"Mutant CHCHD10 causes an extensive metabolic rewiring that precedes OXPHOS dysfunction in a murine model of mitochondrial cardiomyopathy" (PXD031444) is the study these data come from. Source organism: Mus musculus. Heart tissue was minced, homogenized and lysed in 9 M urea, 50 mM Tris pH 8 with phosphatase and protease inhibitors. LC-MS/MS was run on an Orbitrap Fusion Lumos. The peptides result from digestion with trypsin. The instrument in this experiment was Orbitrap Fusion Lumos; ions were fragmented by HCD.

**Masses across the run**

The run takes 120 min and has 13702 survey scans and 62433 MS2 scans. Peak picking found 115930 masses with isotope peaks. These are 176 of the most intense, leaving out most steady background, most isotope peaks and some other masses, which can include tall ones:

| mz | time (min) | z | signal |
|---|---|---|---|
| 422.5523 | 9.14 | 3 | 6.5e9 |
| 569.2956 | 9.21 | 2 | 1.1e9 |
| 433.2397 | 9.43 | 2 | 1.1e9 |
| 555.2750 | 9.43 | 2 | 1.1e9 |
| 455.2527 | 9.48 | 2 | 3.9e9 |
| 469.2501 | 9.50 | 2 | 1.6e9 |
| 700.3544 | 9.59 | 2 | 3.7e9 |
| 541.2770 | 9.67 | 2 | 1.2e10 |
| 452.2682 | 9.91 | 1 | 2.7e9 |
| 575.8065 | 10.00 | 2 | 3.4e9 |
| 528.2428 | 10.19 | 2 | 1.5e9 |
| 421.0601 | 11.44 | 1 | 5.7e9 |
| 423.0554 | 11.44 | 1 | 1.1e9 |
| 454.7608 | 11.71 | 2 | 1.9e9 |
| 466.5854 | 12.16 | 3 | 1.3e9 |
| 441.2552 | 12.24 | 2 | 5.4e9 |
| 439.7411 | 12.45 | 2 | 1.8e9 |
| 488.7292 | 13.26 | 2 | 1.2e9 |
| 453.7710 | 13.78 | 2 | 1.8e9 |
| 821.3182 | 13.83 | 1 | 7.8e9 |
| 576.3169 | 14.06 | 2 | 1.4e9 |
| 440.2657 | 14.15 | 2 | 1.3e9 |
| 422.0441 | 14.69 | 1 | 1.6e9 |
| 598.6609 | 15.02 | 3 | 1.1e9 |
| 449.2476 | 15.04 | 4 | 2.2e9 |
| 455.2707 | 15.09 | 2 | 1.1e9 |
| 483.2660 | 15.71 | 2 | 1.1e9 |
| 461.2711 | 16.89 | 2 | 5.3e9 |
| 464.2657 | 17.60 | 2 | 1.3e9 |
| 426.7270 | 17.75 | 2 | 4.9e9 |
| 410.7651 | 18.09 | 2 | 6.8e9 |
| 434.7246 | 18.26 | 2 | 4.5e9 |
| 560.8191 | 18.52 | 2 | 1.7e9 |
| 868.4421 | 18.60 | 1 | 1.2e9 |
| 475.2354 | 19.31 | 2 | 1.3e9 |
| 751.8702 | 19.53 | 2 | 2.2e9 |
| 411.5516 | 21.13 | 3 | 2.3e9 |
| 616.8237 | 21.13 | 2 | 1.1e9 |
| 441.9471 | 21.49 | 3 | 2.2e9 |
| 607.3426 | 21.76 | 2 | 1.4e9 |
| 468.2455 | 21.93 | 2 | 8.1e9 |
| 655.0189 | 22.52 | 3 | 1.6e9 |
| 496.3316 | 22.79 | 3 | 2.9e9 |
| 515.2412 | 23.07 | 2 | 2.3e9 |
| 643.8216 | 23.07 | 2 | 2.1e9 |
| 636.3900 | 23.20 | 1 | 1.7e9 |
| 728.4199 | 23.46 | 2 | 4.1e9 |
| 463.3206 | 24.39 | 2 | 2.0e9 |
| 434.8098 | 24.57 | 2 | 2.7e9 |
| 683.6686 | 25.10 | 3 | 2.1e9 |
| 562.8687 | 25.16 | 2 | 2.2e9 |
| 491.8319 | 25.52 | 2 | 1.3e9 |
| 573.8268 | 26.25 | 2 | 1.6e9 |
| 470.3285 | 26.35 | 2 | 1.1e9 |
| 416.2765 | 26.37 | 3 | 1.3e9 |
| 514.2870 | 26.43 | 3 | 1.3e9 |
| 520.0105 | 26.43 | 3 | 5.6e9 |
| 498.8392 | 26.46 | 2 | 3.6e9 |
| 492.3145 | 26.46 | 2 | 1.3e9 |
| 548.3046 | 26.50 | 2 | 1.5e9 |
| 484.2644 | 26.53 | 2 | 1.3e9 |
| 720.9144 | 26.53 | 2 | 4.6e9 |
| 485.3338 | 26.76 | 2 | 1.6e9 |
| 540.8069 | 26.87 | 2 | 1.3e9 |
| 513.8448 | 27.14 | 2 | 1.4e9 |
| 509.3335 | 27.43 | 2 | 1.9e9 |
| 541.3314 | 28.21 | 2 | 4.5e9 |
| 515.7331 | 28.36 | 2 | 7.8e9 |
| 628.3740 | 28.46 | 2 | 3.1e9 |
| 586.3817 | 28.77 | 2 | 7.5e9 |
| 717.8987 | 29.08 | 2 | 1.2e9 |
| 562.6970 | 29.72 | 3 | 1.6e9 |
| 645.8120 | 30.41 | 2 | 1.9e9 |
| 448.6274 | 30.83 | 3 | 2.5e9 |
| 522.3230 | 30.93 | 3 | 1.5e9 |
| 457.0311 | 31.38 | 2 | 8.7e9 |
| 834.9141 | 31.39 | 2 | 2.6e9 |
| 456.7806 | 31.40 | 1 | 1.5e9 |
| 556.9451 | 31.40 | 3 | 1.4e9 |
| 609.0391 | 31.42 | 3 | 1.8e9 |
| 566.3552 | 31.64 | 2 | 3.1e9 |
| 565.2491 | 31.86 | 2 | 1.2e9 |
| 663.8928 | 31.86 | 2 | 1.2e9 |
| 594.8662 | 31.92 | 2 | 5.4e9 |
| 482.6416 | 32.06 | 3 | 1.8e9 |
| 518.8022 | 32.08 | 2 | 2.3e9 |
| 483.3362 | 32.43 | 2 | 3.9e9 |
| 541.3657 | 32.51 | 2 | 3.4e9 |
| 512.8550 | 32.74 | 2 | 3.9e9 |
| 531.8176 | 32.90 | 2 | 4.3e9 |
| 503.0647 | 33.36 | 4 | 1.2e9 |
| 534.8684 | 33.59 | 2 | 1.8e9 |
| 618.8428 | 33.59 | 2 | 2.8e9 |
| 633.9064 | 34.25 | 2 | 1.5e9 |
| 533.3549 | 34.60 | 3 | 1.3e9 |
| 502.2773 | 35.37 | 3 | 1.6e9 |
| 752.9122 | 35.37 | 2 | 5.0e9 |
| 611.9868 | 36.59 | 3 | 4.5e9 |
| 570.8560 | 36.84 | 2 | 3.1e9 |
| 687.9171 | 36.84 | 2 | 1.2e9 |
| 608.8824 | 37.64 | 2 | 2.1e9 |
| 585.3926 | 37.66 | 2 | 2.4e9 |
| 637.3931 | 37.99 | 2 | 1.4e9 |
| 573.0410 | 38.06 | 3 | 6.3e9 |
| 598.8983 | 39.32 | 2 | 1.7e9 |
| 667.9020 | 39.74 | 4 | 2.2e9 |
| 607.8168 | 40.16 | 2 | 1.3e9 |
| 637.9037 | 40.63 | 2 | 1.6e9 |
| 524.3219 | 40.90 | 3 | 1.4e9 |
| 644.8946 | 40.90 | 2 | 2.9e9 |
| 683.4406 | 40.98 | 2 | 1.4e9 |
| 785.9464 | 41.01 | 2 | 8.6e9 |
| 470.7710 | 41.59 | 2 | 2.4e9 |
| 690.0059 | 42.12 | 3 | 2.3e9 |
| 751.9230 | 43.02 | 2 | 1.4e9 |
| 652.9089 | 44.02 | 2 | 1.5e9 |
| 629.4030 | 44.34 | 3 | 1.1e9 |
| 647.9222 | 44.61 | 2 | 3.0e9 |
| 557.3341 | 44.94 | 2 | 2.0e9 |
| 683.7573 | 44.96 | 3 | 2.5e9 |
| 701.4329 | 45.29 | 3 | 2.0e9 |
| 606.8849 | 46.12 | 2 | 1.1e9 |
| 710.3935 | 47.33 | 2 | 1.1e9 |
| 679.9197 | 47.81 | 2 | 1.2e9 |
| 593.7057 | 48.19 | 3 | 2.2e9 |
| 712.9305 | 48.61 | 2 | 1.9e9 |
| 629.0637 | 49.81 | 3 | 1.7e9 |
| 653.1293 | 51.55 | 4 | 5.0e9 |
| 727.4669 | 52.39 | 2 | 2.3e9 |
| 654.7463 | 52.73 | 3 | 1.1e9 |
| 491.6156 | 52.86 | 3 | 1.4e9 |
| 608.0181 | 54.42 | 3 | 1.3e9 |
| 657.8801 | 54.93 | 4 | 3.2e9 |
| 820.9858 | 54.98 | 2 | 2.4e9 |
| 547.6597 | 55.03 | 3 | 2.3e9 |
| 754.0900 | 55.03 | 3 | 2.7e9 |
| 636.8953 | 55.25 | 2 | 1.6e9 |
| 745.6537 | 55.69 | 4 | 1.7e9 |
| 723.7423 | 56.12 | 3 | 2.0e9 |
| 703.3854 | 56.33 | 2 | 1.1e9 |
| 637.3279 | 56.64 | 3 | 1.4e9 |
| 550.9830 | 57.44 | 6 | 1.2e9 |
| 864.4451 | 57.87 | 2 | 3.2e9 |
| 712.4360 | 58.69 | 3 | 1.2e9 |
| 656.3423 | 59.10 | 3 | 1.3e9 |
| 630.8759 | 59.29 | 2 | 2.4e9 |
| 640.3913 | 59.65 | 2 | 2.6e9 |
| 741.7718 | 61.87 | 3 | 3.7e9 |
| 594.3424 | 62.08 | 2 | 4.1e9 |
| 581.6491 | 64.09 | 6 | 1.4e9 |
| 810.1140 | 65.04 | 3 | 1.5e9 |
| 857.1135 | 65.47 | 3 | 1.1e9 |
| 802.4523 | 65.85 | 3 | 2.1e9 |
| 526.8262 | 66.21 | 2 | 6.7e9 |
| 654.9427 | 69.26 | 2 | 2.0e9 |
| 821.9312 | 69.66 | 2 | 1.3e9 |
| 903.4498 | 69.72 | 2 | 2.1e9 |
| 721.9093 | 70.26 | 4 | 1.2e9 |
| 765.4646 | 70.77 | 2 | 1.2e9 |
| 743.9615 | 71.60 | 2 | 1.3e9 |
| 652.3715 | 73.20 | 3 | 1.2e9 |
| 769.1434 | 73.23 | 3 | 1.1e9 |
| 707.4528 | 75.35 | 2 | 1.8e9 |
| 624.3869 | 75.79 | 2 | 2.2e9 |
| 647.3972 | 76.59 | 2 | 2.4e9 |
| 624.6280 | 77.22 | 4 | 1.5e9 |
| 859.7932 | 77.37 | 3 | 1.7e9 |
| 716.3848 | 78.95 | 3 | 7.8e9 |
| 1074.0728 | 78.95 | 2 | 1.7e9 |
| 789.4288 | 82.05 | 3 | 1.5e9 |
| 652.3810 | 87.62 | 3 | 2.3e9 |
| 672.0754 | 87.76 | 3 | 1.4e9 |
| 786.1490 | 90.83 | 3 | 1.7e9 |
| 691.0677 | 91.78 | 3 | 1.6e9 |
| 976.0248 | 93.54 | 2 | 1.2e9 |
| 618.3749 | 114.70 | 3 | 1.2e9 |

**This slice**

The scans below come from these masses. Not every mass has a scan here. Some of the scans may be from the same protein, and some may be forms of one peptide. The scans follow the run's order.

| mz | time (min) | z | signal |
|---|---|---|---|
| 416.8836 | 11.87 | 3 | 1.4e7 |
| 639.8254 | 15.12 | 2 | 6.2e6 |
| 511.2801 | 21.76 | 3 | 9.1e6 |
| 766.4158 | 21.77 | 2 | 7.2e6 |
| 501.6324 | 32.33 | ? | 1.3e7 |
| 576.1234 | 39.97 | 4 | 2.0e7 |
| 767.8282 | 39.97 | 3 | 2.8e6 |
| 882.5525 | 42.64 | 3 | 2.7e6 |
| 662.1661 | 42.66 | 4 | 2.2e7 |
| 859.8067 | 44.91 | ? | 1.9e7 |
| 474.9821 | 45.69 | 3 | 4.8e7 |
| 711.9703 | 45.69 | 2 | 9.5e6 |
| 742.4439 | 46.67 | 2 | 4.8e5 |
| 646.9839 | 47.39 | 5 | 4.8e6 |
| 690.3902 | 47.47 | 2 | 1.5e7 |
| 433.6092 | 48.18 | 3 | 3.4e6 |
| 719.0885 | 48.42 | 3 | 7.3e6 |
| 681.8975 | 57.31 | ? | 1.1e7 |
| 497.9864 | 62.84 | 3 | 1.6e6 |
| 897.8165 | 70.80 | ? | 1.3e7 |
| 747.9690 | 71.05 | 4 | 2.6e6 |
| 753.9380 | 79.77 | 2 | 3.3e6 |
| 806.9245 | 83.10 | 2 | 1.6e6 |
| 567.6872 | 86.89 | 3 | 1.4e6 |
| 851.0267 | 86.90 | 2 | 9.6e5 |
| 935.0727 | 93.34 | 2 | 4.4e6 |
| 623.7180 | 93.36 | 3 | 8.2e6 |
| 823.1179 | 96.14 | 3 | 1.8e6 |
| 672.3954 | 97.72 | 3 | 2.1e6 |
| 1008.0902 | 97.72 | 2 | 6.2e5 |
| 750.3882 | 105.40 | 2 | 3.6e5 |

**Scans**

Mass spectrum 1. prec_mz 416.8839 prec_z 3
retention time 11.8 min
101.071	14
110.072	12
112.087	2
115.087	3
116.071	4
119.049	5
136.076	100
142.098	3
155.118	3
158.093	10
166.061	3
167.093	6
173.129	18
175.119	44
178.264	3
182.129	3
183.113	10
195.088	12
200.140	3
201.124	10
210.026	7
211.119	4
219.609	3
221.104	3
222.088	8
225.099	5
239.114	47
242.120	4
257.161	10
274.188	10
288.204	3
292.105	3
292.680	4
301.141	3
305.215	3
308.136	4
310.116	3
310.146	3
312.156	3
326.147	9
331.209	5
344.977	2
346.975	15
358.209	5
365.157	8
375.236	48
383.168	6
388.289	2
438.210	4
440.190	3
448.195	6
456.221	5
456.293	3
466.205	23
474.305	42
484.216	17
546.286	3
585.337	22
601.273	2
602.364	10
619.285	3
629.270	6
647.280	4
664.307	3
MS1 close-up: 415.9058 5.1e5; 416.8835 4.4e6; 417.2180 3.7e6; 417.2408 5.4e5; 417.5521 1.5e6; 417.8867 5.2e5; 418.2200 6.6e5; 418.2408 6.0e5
Interpreted peaks: nothing assigned
Putative peptide: no reliable match

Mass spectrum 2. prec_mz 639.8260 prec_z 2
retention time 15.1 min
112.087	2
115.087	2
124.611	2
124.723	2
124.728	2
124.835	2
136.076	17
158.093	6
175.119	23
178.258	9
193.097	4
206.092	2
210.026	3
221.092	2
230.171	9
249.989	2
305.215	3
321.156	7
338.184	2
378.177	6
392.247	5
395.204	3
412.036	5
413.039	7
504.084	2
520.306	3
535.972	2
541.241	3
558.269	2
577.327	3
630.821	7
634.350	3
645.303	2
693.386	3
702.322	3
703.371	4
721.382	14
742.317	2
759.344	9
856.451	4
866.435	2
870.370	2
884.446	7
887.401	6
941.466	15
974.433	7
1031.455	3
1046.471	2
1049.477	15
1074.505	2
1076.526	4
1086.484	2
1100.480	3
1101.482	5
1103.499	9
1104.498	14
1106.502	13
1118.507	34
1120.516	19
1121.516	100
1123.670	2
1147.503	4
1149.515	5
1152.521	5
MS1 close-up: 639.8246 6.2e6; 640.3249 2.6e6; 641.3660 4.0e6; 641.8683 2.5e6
Interpreted peaks:
y1 175.119
y2 338.184
y3 395.204
y4 558.269
y5 645.303
y6 702.322
y7 759.344
y8 887.401
b1 392.247
b2 520.306
b3 577.327
b4 634.350
b5 721.382
b6 884.446
b7 941.466
y1-NH3 158.093
y2-NH3 321.156
y3-NH3 378.177
y4-NH3 541.241
y7-NH3 742.317
y8-NH3 870.370
b5-H2O 703.371
b6-H2O 866.435
a5 693.386
a6 856.451
precursor-H2O²⁺ 630.821
imm R-NH3 112.087
imm Y 136.076
whole tag 305.215
Putative peptide: [+304.2071]-SQGGSYGYR (99%)

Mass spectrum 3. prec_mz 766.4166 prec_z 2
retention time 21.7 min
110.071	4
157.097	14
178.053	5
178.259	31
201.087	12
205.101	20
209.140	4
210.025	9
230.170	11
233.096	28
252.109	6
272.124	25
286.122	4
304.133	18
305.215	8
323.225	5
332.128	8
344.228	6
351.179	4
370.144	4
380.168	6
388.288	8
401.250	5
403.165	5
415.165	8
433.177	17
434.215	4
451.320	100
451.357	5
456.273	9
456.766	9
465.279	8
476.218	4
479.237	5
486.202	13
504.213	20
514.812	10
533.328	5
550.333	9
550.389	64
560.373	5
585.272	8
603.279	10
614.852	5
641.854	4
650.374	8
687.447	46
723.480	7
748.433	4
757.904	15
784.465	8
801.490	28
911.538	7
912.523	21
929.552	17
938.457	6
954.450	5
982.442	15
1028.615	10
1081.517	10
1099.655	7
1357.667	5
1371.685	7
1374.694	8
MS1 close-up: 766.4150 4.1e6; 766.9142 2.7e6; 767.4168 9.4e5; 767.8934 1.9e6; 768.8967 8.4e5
Interpreted peaks:
y1 451.320
y2 550.389
y3 687.447
y4 801.490
y5 929.552
y5²⁺ 465.279
y6 1028.615
y6²⁺ 514.812
y7 1099.655
y7²⁺ 550.333
y8²⁺ 614.852
y9²⁺ 650.374
b2 233.096
b3 304.133
b4 433.177
b5 504.213
b6 603.279
b9 982.442
b10 1081.517
y4-NH3 784.465
y5-NH3 912.523
y5-NH3²⁺ 456.766
y9-NH3²⁺ 641.854
b3-H2O 286.122
b4-H2O 415.165
b5-H2O 486.202
b6-H2O 585.272
a2 205.101
a5 476.218
a9 954.450
precursor-NH3²⁺ 757.904
internal AE 201.087
internal NH 252.109
internal AEA 272.124
internal MAE 332.128
internal NHV 351.179
internal QNH 380.168
internal MAEA 403.165
internal VQNH 479.237
imm H 110.071
whole tag 305.215
Putative peptide: TMAEAVQNHVK[+304.2071] (99%)

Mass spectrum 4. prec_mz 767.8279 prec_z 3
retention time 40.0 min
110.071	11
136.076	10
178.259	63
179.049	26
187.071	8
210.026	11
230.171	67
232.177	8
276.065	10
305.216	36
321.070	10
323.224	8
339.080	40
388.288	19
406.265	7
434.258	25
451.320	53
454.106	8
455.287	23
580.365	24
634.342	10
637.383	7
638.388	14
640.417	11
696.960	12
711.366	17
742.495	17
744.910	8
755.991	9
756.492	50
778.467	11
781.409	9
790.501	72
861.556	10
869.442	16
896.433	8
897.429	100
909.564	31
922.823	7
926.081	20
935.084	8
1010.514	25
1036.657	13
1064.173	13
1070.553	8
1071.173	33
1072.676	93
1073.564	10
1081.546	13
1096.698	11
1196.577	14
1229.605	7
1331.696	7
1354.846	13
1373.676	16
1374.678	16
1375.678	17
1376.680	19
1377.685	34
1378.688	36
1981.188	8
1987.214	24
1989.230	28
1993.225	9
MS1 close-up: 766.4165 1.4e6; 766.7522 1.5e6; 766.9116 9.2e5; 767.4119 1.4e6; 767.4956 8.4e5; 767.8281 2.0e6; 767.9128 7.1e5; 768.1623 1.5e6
Interpreted peaks:
y1 451.320
y2 580.365
y4 790.501
y6²⁺ 640.417
y7²⁺ 696.960
b3 909.564
b3²⁺ 455.287
b6²⁺ 756.492
b8²⁺ 861.556
b9²⁺ 926.081
whole tag 305.216
Putative peptide: [+304.2071]-GK[+304.2071]DIGK[+304.2071]PIEK[+304.2071] (99%)

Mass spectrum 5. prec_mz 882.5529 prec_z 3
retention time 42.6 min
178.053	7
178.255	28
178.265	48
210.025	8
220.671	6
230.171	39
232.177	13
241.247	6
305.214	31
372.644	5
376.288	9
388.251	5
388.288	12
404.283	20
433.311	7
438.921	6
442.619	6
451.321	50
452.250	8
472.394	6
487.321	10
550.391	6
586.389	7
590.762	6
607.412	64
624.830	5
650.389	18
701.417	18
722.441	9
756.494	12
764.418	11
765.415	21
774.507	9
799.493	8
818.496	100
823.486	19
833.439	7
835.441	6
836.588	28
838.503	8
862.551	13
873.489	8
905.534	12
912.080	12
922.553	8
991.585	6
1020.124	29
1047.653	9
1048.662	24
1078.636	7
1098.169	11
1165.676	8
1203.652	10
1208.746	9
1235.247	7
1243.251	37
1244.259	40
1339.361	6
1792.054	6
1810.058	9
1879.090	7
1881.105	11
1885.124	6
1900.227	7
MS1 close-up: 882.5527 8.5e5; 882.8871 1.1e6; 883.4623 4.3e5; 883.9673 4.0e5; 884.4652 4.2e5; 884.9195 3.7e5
Interpreted peaks:
y1 451.321
y2 550.391
y3 607.412
y4 722.441
y5 823.486
y6 922.553
y8 1078.636
y9 1165.676
y10²⁺ 799.493
y12 1810.058
y12²⁺ 905.534
b1 404.283
b2 836.588
b4 1048.662
b8²⁺ 862.551
b9²⁺ 912.080
b11²⁺ 1020.124
b13²⁺ 1098.169
y1-H2O 433.311
y12-H2O 1792.054
a1 376.288
whole tag 305.214
Putative peptide: [+304.2071]-VK[+304.2071]PDK[+304.2071]SGVVTDGVK[+304.2071] (99%)

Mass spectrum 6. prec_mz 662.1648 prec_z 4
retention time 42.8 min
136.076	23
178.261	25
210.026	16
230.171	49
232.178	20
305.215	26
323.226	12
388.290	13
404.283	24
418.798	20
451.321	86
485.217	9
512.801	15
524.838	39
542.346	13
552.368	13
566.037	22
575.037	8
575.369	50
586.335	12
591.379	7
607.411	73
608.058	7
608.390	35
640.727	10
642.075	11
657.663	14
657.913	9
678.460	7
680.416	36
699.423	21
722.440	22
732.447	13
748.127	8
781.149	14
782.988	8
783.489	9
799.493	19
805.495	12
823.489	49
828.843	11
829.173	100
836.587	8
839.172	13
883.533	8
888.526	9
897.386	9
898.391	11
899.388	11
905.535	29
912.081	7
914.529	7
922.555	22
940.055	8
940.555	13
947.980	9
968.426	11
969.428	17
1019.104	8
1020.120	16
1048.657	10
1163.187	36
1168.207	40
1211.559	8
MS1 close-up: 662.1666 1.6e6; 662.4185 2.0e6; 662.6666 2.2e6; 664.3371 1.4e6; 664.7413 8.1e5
The same neutral mass as scan 5, in a different charge state and at about the same time. The peaks in common include that scan's b11²⁺, y1, y3, y4, y5, y6, y10²⁺ and y12²⁺.
Interpreted peaks:
y1 451.321
y3 607.411
y4 722.440
y5 823.489
y6 922.555
y10²⁺ 799.493
y12²⁺ 905.535
y13³⁺ 748.127
b1 404.283
b2 836.587
b2²⁺ 418.798
b4 1048.657
b4²⁺ 524.838
b7³⁺ 542.346
b8³⁺ 575.369
b9²⁺ 912.081
b9³⁺ 608.390
b10³⁺ 642.075
b11²⁺ 1020.120
b11³⁺ 680.416
b12³⁺ 699.423
b13³⁺ 732.447
precursor-H2O⁴⁺ 657.663
precursor-NH3⁴⁺ 657.913
whole tag 305.215
Putative peptide: [+304.2071]-VK[+304.2071]PDK[+304.2071]SGVVTDGVK[+304.2071] (99%)

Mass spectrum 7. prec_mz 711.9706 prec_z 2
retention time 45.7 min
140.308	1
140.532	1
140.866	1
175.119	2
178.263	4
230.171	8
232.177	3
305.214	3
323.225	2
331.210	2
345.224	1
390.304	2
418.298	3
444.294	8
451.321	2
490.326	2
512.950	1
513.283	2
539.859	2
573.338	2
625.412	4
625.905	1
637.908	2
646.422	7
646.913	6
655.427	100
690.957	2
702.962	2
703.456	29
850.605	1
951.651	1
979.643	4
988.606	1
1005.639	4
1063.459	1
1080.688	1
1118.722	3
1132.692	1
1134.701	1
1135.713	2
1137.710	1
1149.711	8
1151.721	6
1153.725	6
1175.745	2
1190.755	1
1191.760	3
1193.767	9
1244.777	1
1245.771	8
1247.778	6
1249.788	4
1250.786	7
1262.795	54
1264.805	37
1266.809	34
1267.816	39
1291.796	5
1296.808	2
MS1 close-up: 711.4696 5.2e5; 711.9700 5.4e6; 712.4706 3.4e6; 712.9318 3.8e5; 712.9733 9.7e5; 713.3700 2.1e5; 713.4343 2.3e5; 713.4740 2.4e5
Interpreted peaks:
y3 345.224
y4 444.294
y5 573.338
y6 1005.639
b1 418.298
b2 850.605
b3 979.643
b4²⁺ 539.859
b6²⁺ 646.422
y6-NH3 988.606
b6-NH3²⁺ 637.908
a1 390.304
a3 951.651
precursor-H2O²⁺ 702.962
precursor-NH3²⁺ 703.456
whole tag 305.214
Putative peptide: [+304.2071]-LK[+304.2071]EVGRI (99%)

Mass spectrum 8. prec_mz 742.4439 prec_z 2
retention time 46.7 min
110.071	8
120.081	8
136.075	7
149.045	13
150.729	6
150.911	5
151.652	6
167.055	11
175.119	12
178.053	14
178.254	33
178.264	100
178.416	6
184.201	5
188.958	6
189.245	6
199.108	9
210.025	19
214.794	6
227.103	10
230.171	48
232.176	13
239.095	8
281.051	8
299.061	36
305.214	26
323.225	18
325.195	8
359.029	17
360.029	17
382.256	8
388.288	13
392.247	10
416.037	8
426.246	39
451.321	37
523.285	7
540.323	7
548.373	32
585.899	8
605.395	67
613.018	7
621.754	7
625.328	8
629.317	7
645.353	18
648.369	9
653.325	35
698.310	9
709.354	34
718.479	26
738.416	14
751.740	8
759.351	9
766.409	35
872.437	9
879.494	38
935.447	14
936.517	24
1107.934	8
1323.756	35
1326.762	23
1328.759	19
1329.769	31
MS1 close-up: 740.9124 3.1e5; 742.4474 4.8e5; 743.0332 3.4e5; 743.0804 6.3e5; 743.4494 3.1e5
Interpreted peaks:
y1 451.321
y2 548.373
y3 605.395
y4 718.479
b1 392.247
b3 653.325
b4 766.409
b5 879.494
b6 936.517
a3 625.328
a4 738.416
whole tag 305.214
Putative peptide: [+304.2071]-STC[+57.0215]ILGPK[+304.2071] (99%)

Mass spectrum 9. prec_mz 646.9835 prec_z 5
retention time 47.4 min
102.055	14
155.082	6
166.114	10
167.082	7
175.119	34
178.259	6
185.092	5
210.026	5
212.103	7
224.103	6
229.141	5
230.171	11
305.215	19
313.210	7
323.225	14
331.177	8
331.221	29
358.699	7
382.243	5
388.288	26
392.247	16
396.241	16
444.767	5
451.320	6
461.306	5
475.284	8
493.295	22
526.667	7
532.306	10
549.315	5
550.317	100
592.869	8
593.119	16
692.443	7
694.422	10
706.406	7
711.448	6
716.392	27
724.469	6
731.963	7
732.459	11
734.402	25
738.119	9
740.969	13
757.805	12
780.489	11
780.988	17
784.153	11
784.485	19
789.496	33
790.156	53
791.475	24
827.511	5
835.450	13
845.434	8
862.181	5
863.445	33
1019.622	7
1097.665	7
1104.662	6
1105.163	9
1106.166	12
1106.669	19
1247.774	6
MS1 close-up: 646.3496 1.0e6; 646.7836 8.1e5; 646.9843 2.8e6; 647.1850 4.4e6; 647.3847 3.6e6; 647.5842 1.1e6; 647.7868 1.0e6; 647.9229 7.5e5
Interpreted peaks:
y1 175.119
y2 331.221
y2²⁺ 166.114
y9²⁺ 692.443
y10²⁺ 740.969
y11²⁺ 789.496
y11³⁺ 526.667
y15³⁺ 757.805
y16³⁺ 790.156
y18³⁺ 862.181
b1 392.247
b2 493.295
b3 550.317
b5 734.402
b6 863.445
y2-H2O 313.210
y10-H2O²⁺ 731.963
y10-NH3²⁺ 732.459
y11-H2O²⁺ 780.489
y11-NH3²⁺ 780.988
b2-H2O 475.284
b3-H2O 532.306
b5-H2O 716.392
b6-H2O 845.434
a5 706.406
a6 835.450
internal GP 155.082
internal PS-H2O 167.082
internal PS 185.092
internal PGG 212.103
internal GGFK[+304.2071] 694.422
internal K[+304.2071]PPP 724.469
internal PGGFK[+304.2071] 791.475
imm E 102.055
whole tag 305.215
Putative peptide: [+304.2071]-STGPSEPGGFK[+304.2071]PPPK[+304.2071]PVIVDRR (99%)

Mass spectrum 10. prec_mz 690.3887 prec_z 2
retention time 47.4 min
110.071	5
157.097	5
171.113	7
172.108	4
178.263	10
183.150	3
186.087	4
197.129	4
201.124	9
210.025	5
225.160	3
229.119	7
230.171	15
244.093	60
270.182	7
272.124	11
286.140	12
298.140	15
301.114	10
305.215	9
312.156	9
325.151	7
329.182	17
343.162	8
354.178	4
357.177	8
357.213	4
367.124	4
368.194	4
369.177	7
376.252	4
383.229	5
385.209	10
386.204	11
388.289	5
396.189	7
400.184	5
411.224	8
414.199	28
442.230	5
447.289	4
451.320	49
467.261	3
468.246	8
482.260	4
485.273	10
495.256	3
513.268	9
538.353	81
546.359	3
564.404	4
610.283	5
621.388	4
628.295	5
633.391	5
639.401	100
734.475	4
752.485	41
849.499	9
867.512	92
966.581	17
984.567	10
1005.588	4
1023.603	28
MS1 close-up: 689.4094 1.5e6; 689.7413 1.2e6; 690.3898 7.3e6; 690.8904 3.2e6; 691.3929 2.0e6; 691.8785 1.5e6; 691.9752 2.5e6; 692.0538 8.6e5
Interpreted peaks:
y1 451.320
y2 538.353
y3 639.401
y4 752.485
y5 867.512
y6 966.581
y7 1023.603
b3 244.093
b4 357.177
b5 414.199
b6 513.268
b7 628.295
y3-H2O 621.388
y4-H2O 734.475
y5-H2O 849.499
y7-H2O 1005.588
b5-H2O 396.189
b6-H2O 495.256
b7-H2O 610.283
a4 329.182
a5 386.204
a6 485.273
internal GV 157.097
internal LG 171.113
internal DL-CO 201.124
internal DL 229.119
internal LGV 270.182
internal GVD 272.124
internal GDL 286.140
internal GDLG 343.162
internal DLGV 385.209
whole tag 305.215
Putative peptide: AGDLGVDLTSK[+304.2071] (99%)

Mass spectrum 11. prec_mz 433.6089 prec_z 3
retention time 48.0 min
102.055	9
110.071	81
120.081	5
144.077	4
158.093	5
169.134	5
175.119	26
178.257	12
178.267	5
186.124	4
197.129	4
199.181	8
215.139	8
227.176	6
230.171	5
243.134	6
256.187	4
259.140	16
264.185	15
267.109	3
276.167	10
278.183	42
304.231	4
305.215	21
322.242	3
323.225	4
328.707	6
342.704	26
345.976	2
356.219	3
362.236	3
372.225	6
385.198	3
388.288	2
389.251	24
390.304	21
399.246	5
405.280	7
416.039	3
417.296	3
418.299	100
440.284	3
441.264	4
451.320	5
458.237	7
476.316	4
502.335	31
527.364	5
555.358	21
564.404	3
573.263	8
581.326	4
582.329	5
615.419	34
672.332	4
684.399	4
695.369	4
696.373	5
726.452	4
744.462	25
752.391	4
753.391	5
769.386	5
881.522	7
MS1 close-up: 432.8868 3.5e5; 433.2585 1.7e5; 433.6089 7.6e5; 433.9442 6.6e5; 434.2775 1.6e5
Interpreted peaks:
y1 175.119
y2 276.167
y3 389.251
y4 502.335
y5 615.419
y6 744.462
y7 881.522
y7²⁺ 441.264
b1 418.299
b2 555.358
b2²⁺ 278.183
b3 684.399
b3²⁺ 342.704
b4²⁺ 399.246
y1-NH3 158.093
y2-NH3 259.140
y3-NH3 372.225
y3-H2O²⁺ 186.124
y6-H2O 726.452
a1 390.304
a2 527.364
internal IT-H2O 197.129
internal LI-CO 199.181
internal IT 215.139
internal LI 227.176
internal EL 243.134
internal HE 267.109
internal ELI 356.219
imm E 102.055
imm H 110.071
whole tag 305.215
Putative peptide: [+304.2071]-LHELIITR (99%)

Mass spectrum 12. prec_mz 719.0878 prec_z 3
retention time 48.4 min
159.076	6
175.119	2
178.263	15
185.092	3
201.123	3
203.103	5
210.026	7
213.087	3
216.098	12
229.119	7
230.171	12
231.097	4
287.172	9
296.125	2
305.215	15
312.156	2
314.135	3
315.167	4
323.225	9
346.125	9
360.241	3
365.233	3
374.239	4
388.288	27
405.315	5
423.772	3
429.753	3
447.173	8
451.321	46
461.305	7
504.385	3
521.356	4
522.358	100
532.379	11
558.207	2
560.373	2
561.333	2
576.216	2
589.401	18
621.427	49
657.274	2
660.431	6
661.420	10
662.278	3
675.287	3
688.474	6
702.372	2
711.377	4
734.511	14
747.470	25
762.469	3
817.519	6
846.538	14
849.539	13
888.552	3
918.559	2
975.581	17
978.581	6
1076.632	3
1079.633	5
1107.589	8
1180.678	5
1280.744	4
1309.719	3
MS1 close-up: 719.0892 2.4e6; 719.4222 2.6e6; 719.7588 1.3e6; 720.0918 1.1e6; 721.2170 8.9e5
Interpreted peaks:
y1 451.321
y2 522.358
y3 621.427
y4 734.511
y5 849.539
y6 978.581
y7 1079.633
y8 1180.678
y9 1309.719
b2 159.076
b3 216.098
b4 315.167
b5 747.470
b5²⁺ 374.239
b6 846.538
b6²⁺ 423.772
b7 975.581
b8 1076.632
b11²⁺ 711.377
b5-H2O²⁺ 365.233
b11-H2O²⁺ 702.372
a4 287.172
internal TT-H2O 185.092
internal VE-CO 201.123
internal TT 203.103
internal ET-H2O 213.087
internal VE 229.119
internal ET 231.097
internal TED 346.125
internal TTED 447.173
internal VK[+304.2071]-CO 504.385
internal VK[+304.2071] 532.379
internal GVK[+304.2071] 589.401
internal K[+304.2071]VE 661.420
internal GVK[+304.2071]V 688.474
internal K[+304.2071]VET 762.469
whole tag 305.215
Putative peptide: SAGVK[+304.2071]VETTEDLVAK[+304.2071] (99%)

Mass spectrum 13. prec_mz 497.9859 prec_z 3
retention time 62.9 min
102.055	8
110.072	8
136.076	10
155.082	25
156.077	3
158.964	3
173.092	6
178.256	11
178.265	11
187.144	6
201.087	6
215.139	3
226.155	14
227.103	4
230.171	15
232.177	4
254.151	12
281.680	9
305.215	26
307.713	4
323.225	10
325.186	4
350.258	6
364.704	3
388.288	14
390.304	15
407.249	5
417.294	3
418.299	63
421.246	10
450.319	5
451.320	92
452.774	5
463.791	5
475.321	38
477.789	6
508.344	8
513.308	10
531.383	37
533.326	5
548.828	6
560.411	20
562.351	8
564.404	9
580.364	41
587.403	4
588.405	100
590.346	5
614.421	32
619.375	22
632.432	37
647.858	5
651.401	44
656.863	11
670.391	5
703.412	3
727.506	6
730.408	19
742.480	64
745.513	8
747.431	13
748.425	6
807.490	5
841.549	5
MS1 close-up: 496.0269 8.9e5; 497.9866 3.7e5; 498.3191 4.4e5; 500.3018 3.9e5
Interpreted peaks:
y1 451.320
y2 580.364
y3 651.401
y5 807.490
y6²⁺ 452.774
b1 418.299
b2 475.321
b3 588.405
b5 742.480
b6 841.549
y2-H2O 562.351
y2-H2O²⁺ 281.680
a1 390.304
a3 560.411
internal PG 155.082
internal AE-CO 173.092
internal AE 201.087
internal PGV 254.151
internal GLPG 325.186
imm E 102.055
whole tag 305.215
Putative peptide: [+304.2071]-IGLPGVAEK[+304.2071] (99%)

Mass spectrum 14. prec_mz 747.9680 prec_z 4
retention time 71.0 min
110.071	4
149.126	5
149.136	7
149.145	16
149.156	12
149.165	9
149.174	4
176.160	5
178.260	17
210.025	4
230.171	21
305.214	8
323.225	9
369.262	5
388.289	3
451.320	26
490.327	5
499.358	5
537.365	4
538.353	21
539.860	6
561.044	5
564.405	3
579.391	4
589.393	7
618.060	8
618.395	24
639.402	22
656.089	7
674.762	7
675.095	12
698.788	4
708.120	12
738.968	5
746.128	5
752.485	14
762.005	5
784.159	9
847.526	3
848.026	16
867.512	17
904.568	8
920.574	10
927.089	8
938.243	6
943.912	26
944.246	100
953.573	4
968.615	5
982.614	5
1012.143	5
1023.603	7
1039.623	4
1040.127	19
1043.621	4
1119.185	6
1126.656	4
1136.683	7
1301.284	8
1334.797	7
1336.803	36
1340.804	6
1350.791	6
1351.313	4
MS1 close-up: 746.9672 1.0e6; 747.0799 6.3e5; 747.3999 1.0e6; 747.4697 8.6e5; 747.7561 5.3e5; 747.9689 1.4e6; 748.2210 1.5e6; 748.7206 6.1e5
Compared with scan 10, the neutral mass is about 1609.08 Da heavier. Recurring here: scan 10's y1, y2, y3, y4, y5 and y7.
Interpreted peaks:
y1 451.320
y2 538.353
y3 639.402
y4 752.485
y5 867.512
y7 1023.603
y8 1136.683
b1²⁺ 369.262
b3²⁺ 490.327
b4²⁺ 539.860
b5²⁺ 589.393
b6³⁺ 537.365
b7³⁺ 561.044
b9²⁺ 927.089
b9³⁺ 618.395
b10³⁺ 656.089
b11²⁺ 1012.143
b11³⁺ 675.095
b12³⁺ 708.120
b13²⁺ 1119.185
b14³⁺ 784.159
whole tag 305.214
Putative peptide: [+304.2071]-K[+304.2071]IEVVK[+304.2071]AGDLGVDLTSK[+304.2071] (99%)

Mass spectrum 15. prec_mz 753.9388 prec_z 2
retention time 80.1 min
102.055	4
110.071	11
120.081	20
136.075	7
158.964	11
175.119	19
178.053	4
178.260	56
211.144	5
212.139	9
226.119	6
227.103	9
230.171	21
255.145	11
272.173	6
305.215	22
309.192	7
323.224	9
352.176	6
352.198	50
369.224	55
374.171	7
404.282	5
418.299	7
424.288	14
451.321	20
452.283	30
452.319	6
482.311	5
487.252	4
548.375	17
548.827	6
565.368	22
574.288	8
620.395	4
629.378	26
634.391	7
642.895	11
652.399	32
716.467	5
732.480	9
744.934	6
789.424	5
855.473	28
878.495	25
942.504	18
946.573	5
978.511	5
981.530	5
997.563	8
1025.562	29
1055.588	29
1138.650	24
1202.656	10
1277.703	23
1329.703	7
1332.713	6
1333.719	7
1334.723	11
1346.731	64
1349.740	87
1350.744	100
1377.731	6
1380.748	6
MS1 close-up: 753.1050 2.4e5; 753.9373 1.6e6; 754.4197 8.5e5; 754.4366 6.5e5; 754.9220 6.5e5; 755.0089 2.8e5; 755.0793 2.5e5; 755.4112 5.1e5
Interpreted peaks:
y1 175.119
y2 272.173
y3 369.224
y4 482.311
y5 629.378
y7 855.473
y8 942.504
y9 1055.588
b1 452.283
b2 565.368
b3 652.399
b5 878.495
b6 1025.562
b7 1138.650
y2-NH3 255.145
y3-NH3 352.198
b3-H2O 634.391
a1 424.288
a6 997.563
precursor-H2O²⁺ 744.934
internal IP 211.144
internal PE 227.103
internal PEF 374.171
internal PEFI 487.252
imm E 102.055
imm F 120.081
whole tag 305.215
Putative peptide: [+304.2071]-FLSPEFIPPR (99%)

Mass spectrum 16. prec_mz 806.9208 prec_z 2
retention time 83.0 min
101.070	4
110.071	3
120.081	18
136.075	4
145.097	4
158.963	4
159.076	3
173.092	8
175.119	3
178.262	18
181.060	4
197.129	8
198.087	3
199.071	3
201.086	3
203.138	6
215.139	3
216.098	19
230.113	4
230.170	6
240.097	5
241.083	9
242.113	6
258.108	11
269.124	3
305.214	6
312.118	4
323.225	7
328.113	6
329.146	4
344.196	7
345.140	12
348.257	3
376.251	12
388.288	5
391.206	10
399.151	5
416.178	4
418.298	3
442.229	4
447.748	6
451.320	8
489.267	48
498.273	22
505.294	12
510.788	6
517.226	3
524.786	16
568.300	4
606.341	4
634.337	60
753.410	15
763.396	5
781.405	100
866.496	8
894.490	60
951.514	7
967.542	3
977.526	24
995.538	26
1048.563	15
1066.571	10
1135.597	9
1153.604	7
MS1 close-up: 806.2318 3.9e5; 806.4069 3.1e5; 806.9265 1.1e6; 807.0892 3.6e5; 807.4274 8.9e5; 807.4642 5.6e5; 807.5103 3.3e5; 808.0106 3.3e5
Interpreted peaks:
y2 203.138
b1 376.251
b2 505.294
b3 634.337
b4 781.405
b5 894.490
b6 995.538
b7 1066.571
b8 1153.604
y4-H2O 442.229
b4-H2O 763.396
b6-H2O 977.526
b7-H2O 1048.563
b8-H2O 1135.597
a1 348.257
a3 606.341
a4 753.410
a5 866.496
a6 967.542
internal TA-CO 145.097
internal AS 159.076
internal TA 173.092
internal LT-H2O 197.129
internal SQ-H2O 198.087
internal EA 201.086
internal LT 215.139
internal SQ 216.098
internal QE-CO 230.113
internal QE-H2O 240.097
internal QE 258.108
internal QEA 329.146
internal SQE 345.140
internal ASQE 416.178
imm Q 101.070
imm F 120.081
whole tag 305.214
Putative peptide: [+304.2071]-AEEFLTASQEAL (90%)

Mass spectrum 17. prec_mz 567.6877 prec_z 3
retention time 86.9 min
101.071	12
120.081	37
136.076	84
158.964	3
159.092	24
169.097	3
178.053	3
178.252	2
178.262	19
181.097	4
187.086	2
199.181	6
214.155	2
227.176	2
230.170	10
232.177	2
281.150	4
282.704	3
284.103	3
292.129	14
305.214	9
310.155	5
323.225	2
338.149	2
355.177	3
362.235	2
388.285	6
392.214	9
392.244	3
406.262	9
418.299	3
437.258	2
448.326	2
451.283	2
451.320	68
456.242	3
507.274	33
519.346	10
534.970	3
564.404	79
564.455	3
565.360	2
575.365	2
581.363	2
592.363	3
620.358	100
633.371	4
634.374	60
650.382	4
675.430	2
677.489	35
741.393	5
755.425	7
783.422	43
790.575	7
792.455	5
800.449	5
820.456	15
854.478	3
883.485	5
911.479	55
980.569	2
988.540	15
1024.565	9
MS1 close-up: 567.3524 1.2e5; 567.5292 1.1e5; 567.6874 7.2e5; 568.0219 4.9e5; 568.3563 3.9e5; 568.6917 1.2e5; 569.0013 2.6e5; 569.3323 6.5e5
Interpreted peaks:
y1 451.320
y2 564.404
y2²⁺ 282.704
y3 677.489
y4 790.575
b1 392.244
b2 507.274
b3 620.358
b4 783.422
b5 911.479
b6 1024.565
a3 592.363
a4 755.425
a5 883.485
internal II-CO 199.181
internal II 227.176
internal YQ 292.129
imm Q 101.071
imm Y 136.076
whole tag 305.214
Putative peptide: [+304.2071]-SDLYQIILK[+304.2071] (99%)

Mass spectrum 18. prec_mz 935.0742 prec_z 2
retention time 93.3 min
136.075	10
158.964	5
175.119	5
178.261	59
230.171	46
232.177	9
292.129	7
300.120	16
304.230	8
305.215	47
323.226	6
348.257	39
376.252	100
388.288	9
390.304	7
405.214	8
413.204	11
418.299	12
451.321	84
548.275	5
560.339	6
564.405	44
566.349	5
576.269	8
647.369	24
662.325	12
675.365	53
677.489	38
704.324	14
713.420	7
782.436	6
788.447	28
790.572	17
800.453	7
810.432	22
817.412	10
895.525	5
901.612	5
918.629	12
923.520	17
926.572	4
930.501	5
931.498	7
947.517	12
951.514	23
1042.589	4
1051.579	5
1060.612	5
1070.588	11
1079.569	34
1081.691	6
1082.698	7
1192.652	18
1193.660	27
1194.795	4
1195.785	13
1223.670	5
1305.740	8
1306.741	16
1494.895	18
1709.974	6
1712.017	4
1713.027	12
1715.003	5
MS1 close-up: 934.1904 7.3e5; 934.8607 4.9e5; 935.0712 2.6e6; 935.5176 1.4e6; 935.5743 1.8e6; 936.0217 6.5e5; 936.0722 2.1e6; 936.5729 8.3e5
Relative to scan 17, this peptide measures about 168.09 Da heavier. Shared peaks include scan 17's y1, y2, y3 and y4. Shifted by that mass: scan 17's b1 to 560.339 (b3 here), b2 to 675.365 (b4 here), b3 to 788.447 (b5 here), b4 to 951.514 (b6 here), b5 to 1079.569 (b7 here).
Interpreted peaks:
y1 451.321
y2 564.405
y3 677.489
y4 790.572
y5 918.629
y6 1081.691
b1 376.252
b3 560.339
b4 675.365
b5 788.447
b6 951.514
b7 1079.569
b8 1192.652
b9 1305.740
y5-NH3 901.612
a1 348.257
a7 1051.579
internal YQ 292.129
internal PSD 300.120
internal LYQ 405.214
internal PSDL 413.204
internal PSDLY 576.269
internal PSDLYQ 704.324
imm Y 136.075
whole tag 305.215
y6 iso1 1082.698
b8 iso1 1193.660
Putative peptide: [+304.2071]-APSDLYQIILK[+304.2071] (99%)
Another precursor seems to contribute: [+304.2071]-LNDYIFSFDK[+304.2071], charge 2, m/z 935.52; its peaks: y2 566.349, b3 647.369, y3 713.420, y4 800.453, b4 810.432, b5 923.520, y5 947.517, b6 1070.588, y7 1223.670

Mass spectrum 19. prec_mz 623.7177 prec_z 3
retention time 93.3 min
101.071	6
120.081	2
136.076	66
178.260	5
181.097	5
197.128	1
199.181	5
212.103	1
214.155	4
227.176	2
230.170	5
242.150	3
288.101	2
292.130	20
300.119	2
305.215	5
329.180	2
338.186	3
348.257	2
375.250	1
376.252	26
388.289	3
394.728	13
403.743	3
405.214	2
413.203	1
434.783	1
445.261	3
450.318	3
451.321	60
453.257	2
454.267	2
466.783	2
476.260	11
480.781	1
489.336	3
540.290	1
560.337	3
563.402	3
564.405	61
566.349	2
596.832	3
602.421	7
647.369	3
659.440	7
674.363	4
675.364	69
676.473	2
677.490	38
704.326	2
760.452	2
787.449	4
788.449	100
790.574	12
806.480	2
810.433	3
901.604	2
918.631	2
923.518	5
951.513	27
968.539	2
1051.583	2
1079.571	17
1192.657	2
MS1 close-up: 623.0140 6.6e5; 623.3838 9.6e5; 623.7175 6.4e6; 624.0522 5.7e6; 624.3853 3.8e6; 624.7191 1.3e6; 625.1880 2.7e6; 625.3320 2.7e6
The same neutral mass as scan 18, at another charge and at about the same time. Shared peaks include that scan's b6, b7, b8, y1, y2, y3, y4 and y5.
Interpreted peaks:
y1 451.321
y2 564.405
y3 677.490
y4 790.574
y5 918.631
b1 376.252
b3 560.337
b4 675.364
b5 788.449
b6 951.513
b7 1079.571
b8 1192.657
y5-NH3 901.604
a1 348.257
a4 647.369
a5 760.452
a6 923.518
a7 1051.583
internal II-CO 199.181
internal QI-CO 214.155
internal II 227.176
internal QI 242.150
internal YQ 292.130
internal PSD 300.119
internal LYQ 405.214
internal PSDL 413.203
internal PSDLYQ 704.326
imm Q 101.071
imm Y 136.076
whole tag 305.215
Putative peptide: [+304.2071]-APSDLYQIILK[+304.2071] (99%)

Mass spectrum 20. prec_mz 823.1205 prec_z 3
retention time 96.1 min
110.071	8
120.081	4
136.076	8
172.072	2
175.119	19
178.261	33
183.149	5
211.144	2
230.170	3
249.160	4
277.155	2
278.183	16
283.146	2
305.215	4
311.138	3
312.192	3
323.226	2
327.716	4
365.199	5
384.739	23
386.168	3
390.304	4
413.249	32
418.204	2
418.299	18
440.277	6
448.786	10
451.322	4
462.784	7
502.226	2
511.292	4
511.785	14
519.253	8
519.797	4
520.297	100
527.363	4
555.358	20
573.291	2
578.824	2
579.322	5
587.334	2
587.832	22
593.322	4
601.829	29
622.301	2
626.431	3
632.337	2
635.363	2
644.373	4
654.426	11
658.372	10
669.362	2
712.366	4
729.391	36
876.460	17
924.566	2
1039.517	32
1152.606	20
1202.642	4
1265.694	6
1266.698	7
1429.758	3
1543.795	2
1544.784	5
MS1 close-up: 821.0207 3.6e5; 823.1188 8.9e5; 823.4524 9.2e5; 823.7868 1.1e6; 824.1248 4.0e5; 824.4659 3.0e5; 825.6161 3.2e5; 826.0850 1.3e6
Interpreted peaks:
y1 175.119
y3 418.204
y4 519.253
y5 632.337
y6 729.391
y6²⁺ 365.199
y7 876.460
y8 1039.517
y9 1152.606
y10 1265.694
y12 1543.795
b1 418.299
b2 555.358
b2²⁺ 278.183
b3 654.426
b3²⁺ 327.716
b4²⁺ 384.739
b5²⁺ 413.249
b6 924.566
b6²⁺ 462.784
b7²⁺ 520.297
b8 1202.642
b8²⁺ 601.829
b9²⁺ 658.372
y4-NH3 502.226
y6-NH3 712.366
b7-H2O²⁺ 511.292
b7-NH3²⁺ 511.785
b8-NH3²⁺ 593.322
a1 390.304
a2 527.363
a3 626.431
internal NG 172.072
internal PI-CO 183.149
internal PI 211.144
internal YL-CO 249.160
internal YL 277.155
internal YF-CO 283.146
internal YF 311.138
internal PIT 312.192
internal NGVD 386.168
imm H 110.071
imm F 120.081
imm Y 136.076
whole tag 305.215
y10 iso1 1266.698
Putative peptide: [+304.2071]-IHVNGVDYLIYFPITQDR (99%)

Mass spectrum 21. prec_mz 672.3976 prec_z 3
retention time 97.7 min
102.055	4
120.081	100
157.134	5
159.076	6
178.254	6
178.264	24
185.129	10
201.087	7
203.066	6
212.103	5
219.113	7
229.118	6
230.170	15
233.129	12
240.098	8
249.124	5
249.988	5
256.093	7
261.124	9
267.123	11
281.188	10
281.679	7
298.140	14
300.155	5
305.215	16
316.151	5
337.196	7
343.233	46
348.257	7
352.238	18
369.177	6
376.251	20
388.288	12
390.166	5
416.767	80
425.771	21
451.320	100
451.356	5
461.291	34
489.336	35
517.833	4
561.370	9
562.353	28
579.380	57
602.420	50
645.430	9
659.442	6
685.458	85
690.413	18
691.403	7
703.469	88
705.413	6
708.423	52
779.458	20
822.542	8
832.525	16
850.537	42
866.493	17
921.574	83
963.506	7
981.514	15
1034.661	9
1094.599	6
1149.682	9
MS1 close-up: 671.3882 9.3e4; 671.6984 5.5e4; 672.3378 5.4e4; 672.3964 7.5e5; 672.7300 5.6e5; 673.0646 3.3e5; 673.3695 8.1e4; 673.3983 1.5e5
Interpreted peaks:
y1 451.320
y2 579.380
y3 708.423
y4 779.458
y5 866.493
y6 981.514
y7 1094.599
b1 376.251
b2 489.336
b3 602.420
b4 703.469
b5 850.537
b6 921.574
b7 1034.661
b8 1149.682
y2-H2O 561.370
y2-NH3 562.353
y2-NH3²⁺ 281.679
y3-H2O 690.413
y6-H2O 963.506
b4-H2O 685.458
b5-H2O 832.525
a1 348.257
a5 822.542
internal AL-CO 157.134
internal SA 159.076
internal AL 185.129
internal AE 201.087
internal DS 203.066
internal FA 219.113
internal LD 229.118
internal TF 249.124
internal LDS-H2O 298.140
internal ALD 300.155
internal LDS 316.151
imm E 102.055
imm F 120.081
whole tag 305.215
Putative peptide: [+304.2071]-AILTFALDSAEQK[+304.2071] (99%)

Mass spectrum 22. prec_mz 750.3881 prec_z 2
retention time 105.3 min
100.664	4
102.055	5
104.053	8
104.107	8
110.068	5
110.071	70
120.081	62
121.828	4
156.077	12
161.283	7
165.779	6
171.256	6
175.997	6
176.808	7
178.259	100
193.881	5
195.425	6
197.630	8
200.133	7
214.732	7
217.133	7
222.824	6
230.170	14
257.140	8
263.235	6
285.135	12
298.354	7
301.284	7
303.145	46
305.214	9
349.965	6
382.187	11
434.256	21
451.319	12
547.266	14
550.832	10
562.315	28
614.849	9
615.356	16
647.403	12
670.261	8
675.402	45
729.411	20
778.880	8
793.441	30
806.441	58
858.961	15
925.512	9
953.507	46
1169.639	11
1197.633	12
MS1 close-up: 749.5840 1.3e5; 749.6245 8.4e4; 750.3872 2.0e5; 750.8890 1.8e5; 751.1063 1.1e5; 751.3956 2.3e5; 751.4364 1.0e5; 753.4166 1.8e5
Interpreted peaks:
y2 303.145
y4 547.266
b1 434.256
b2 562.315
b3 675.402
b4 806.441
b5 953.507
b7 1197.633
y2-H2O 285.135
a3 647.403
a5 925.512
a7 1169.639
internal PFH 382.187
imm E 102.055
imm M 104.053
imm H 110.071
imm F 120.081
whole tag 305.214
Putative peptide: [+304.2071]-EQLMFPFHF (99%)

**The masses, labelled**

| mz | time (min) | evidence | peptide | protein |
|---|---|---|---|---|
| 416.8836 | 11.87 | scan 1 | unknown | - |
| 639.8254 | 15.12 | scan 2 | [+304.2071]-SQGGSYGYR | Cirbp |
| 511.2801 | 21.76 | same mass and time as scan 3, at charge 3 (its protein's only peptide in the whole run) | TMAEAVQNHVK[+304.2071] | Txnrd2 (rests on one peptide) |
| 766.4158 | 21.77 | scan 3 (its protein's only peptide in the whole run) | TMAEAVQNHVK[+304.2071] | Txnrd2 (rests on one peptide) |
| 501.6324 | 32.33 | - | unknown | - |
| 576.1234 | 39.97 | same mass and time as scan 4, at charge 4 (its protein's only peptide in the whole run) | [+304.2071]-GK[+304.2071]DIGK[+304.2071]PIEK[+304.2071] | Edf1 (rests on one peptide) |
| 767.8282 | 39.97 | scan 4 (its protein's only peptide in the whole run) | [+304.2071]-GK[+304.2071]DIGK[+304.2071]PIEK[+304.2071] | Edf1 (rests on one peptide) |
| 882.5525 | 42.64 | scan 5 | [+304.2071]-VK[+304.2071]PDK[+304.2071]SGVVTDGVK[+304.2071] | Etfb |
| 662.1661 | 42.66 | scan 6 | [+304.2071]-VK[+304.2071]PDK[+304.2071]SGVVTDGVK[+304.2071] | Etfb |
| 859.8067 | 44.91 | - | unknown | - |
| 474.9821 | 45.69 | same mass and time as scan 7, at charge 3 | [+304.2071]-LK[+304.2071]EVGRI | Etfb |
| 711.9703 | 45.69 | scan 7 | [+304.2071]-LK[+304.2071]EVGRI | Etfb |
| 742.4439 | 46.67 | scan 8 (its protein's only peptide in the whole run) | [+304.2071]-STC[+57.0215]ILGPK[+304.2071] | Ccdc9b (rests on one peptide) |
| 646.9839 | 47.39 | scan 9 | [+304.2071]-STGPSEPGGFK[+304.2071]PPPK[+304.2071]PVIVDRR | Mrpl19 |
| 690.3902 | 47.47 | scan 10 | AGDLGVDLTSK[+304.2071] | Etfb |
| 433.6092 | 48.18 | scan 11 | [+304.2071]-LHELIITR | Capn1 |
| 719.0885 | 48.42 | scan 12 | SAGVK[+304.2071]VETTEDLVAK[+304.2071] | Etfb |
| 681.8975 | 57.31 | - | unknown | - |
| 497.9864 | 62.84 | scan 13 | [+304.2071]-IGLPGVAEK[+304.2071] | Exosc5 |
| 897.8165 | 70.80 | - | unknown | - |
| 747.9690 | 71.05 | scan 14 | [+304.2071]-K[+304.2071]IEVVK[+304.2071]AGDLGVDLTSK[+304.2071] | Etfb |
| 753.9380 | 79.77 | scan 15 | [+304.2071]-FLSPEFIPPR | Mrpl19 |
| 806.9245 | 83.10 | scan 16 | [+304.2071]-AEEFLTASQEAL | Ppp2r5d |
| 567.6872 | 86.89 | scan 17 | [+304.2071]-SDLYQIILK[+304.2071] | Capn1 |
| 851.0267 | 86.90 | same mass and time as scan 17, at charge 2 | [+304.2071]-SDLYQIILK[+304.2071] | Capn1 |
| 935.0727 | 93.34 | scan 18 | [+304.2071]-APSDLYQIILK[+304.2071] | Capn1 |
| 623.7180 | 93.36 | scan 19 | [+304.2071]-APSDLYQIILK[+304.2071] | Capn1 |
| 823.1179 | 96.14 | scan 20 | [+304.2071]-IHVNGVDYLIYFPITQDR | Mrps9 |
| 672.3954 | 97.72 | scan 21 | [+304.2071]-AILTFALDSAEQK[+304.2071] | Exosc5 |
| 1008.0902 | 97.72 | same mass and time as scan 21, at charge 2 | [+304.2071]-AILTFALDSAEQK[+304.2071] | Exosc5 |
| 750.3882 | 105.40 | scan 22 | [+304.2071]-EQLMFPFHF | Mrps9 |

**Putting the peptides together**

- Scans 5, 6, 7, 10, 12 and 14: 5 peptides of Electron transfer flavoprotein subunit beta (Etfb, Q9DCW4). These scans cover residues 22-35, 205-221 and 234-255 of its 255 residues.
- Scans 9 and 15: 2 peptides of Large ribosomal subunit protein bL19m (Mrpl19, Q9D338). These scans cover residues 45-66 and 75-84 of its 292 residues.
- Scans 11, 17, 18 and 19: 3 peptides of Calpain-1 catalytic subunit (Capn1, O35350). These scans cover residues 230-240 and 654-661 of its 713 residues.
- Scans 13 and 21: 2 peptides of Exosome complex component RRP46 (Exosc5, Q9CRA8). These scans cover residues 84-92 and 179-191 of its 235 residues.
- Scans 20 and 22: 2 peptides of Small ribosomal subunit protein uS9m (Mrps9, Q9D7N3). These scans cover residues 287-313 of its 390 residues.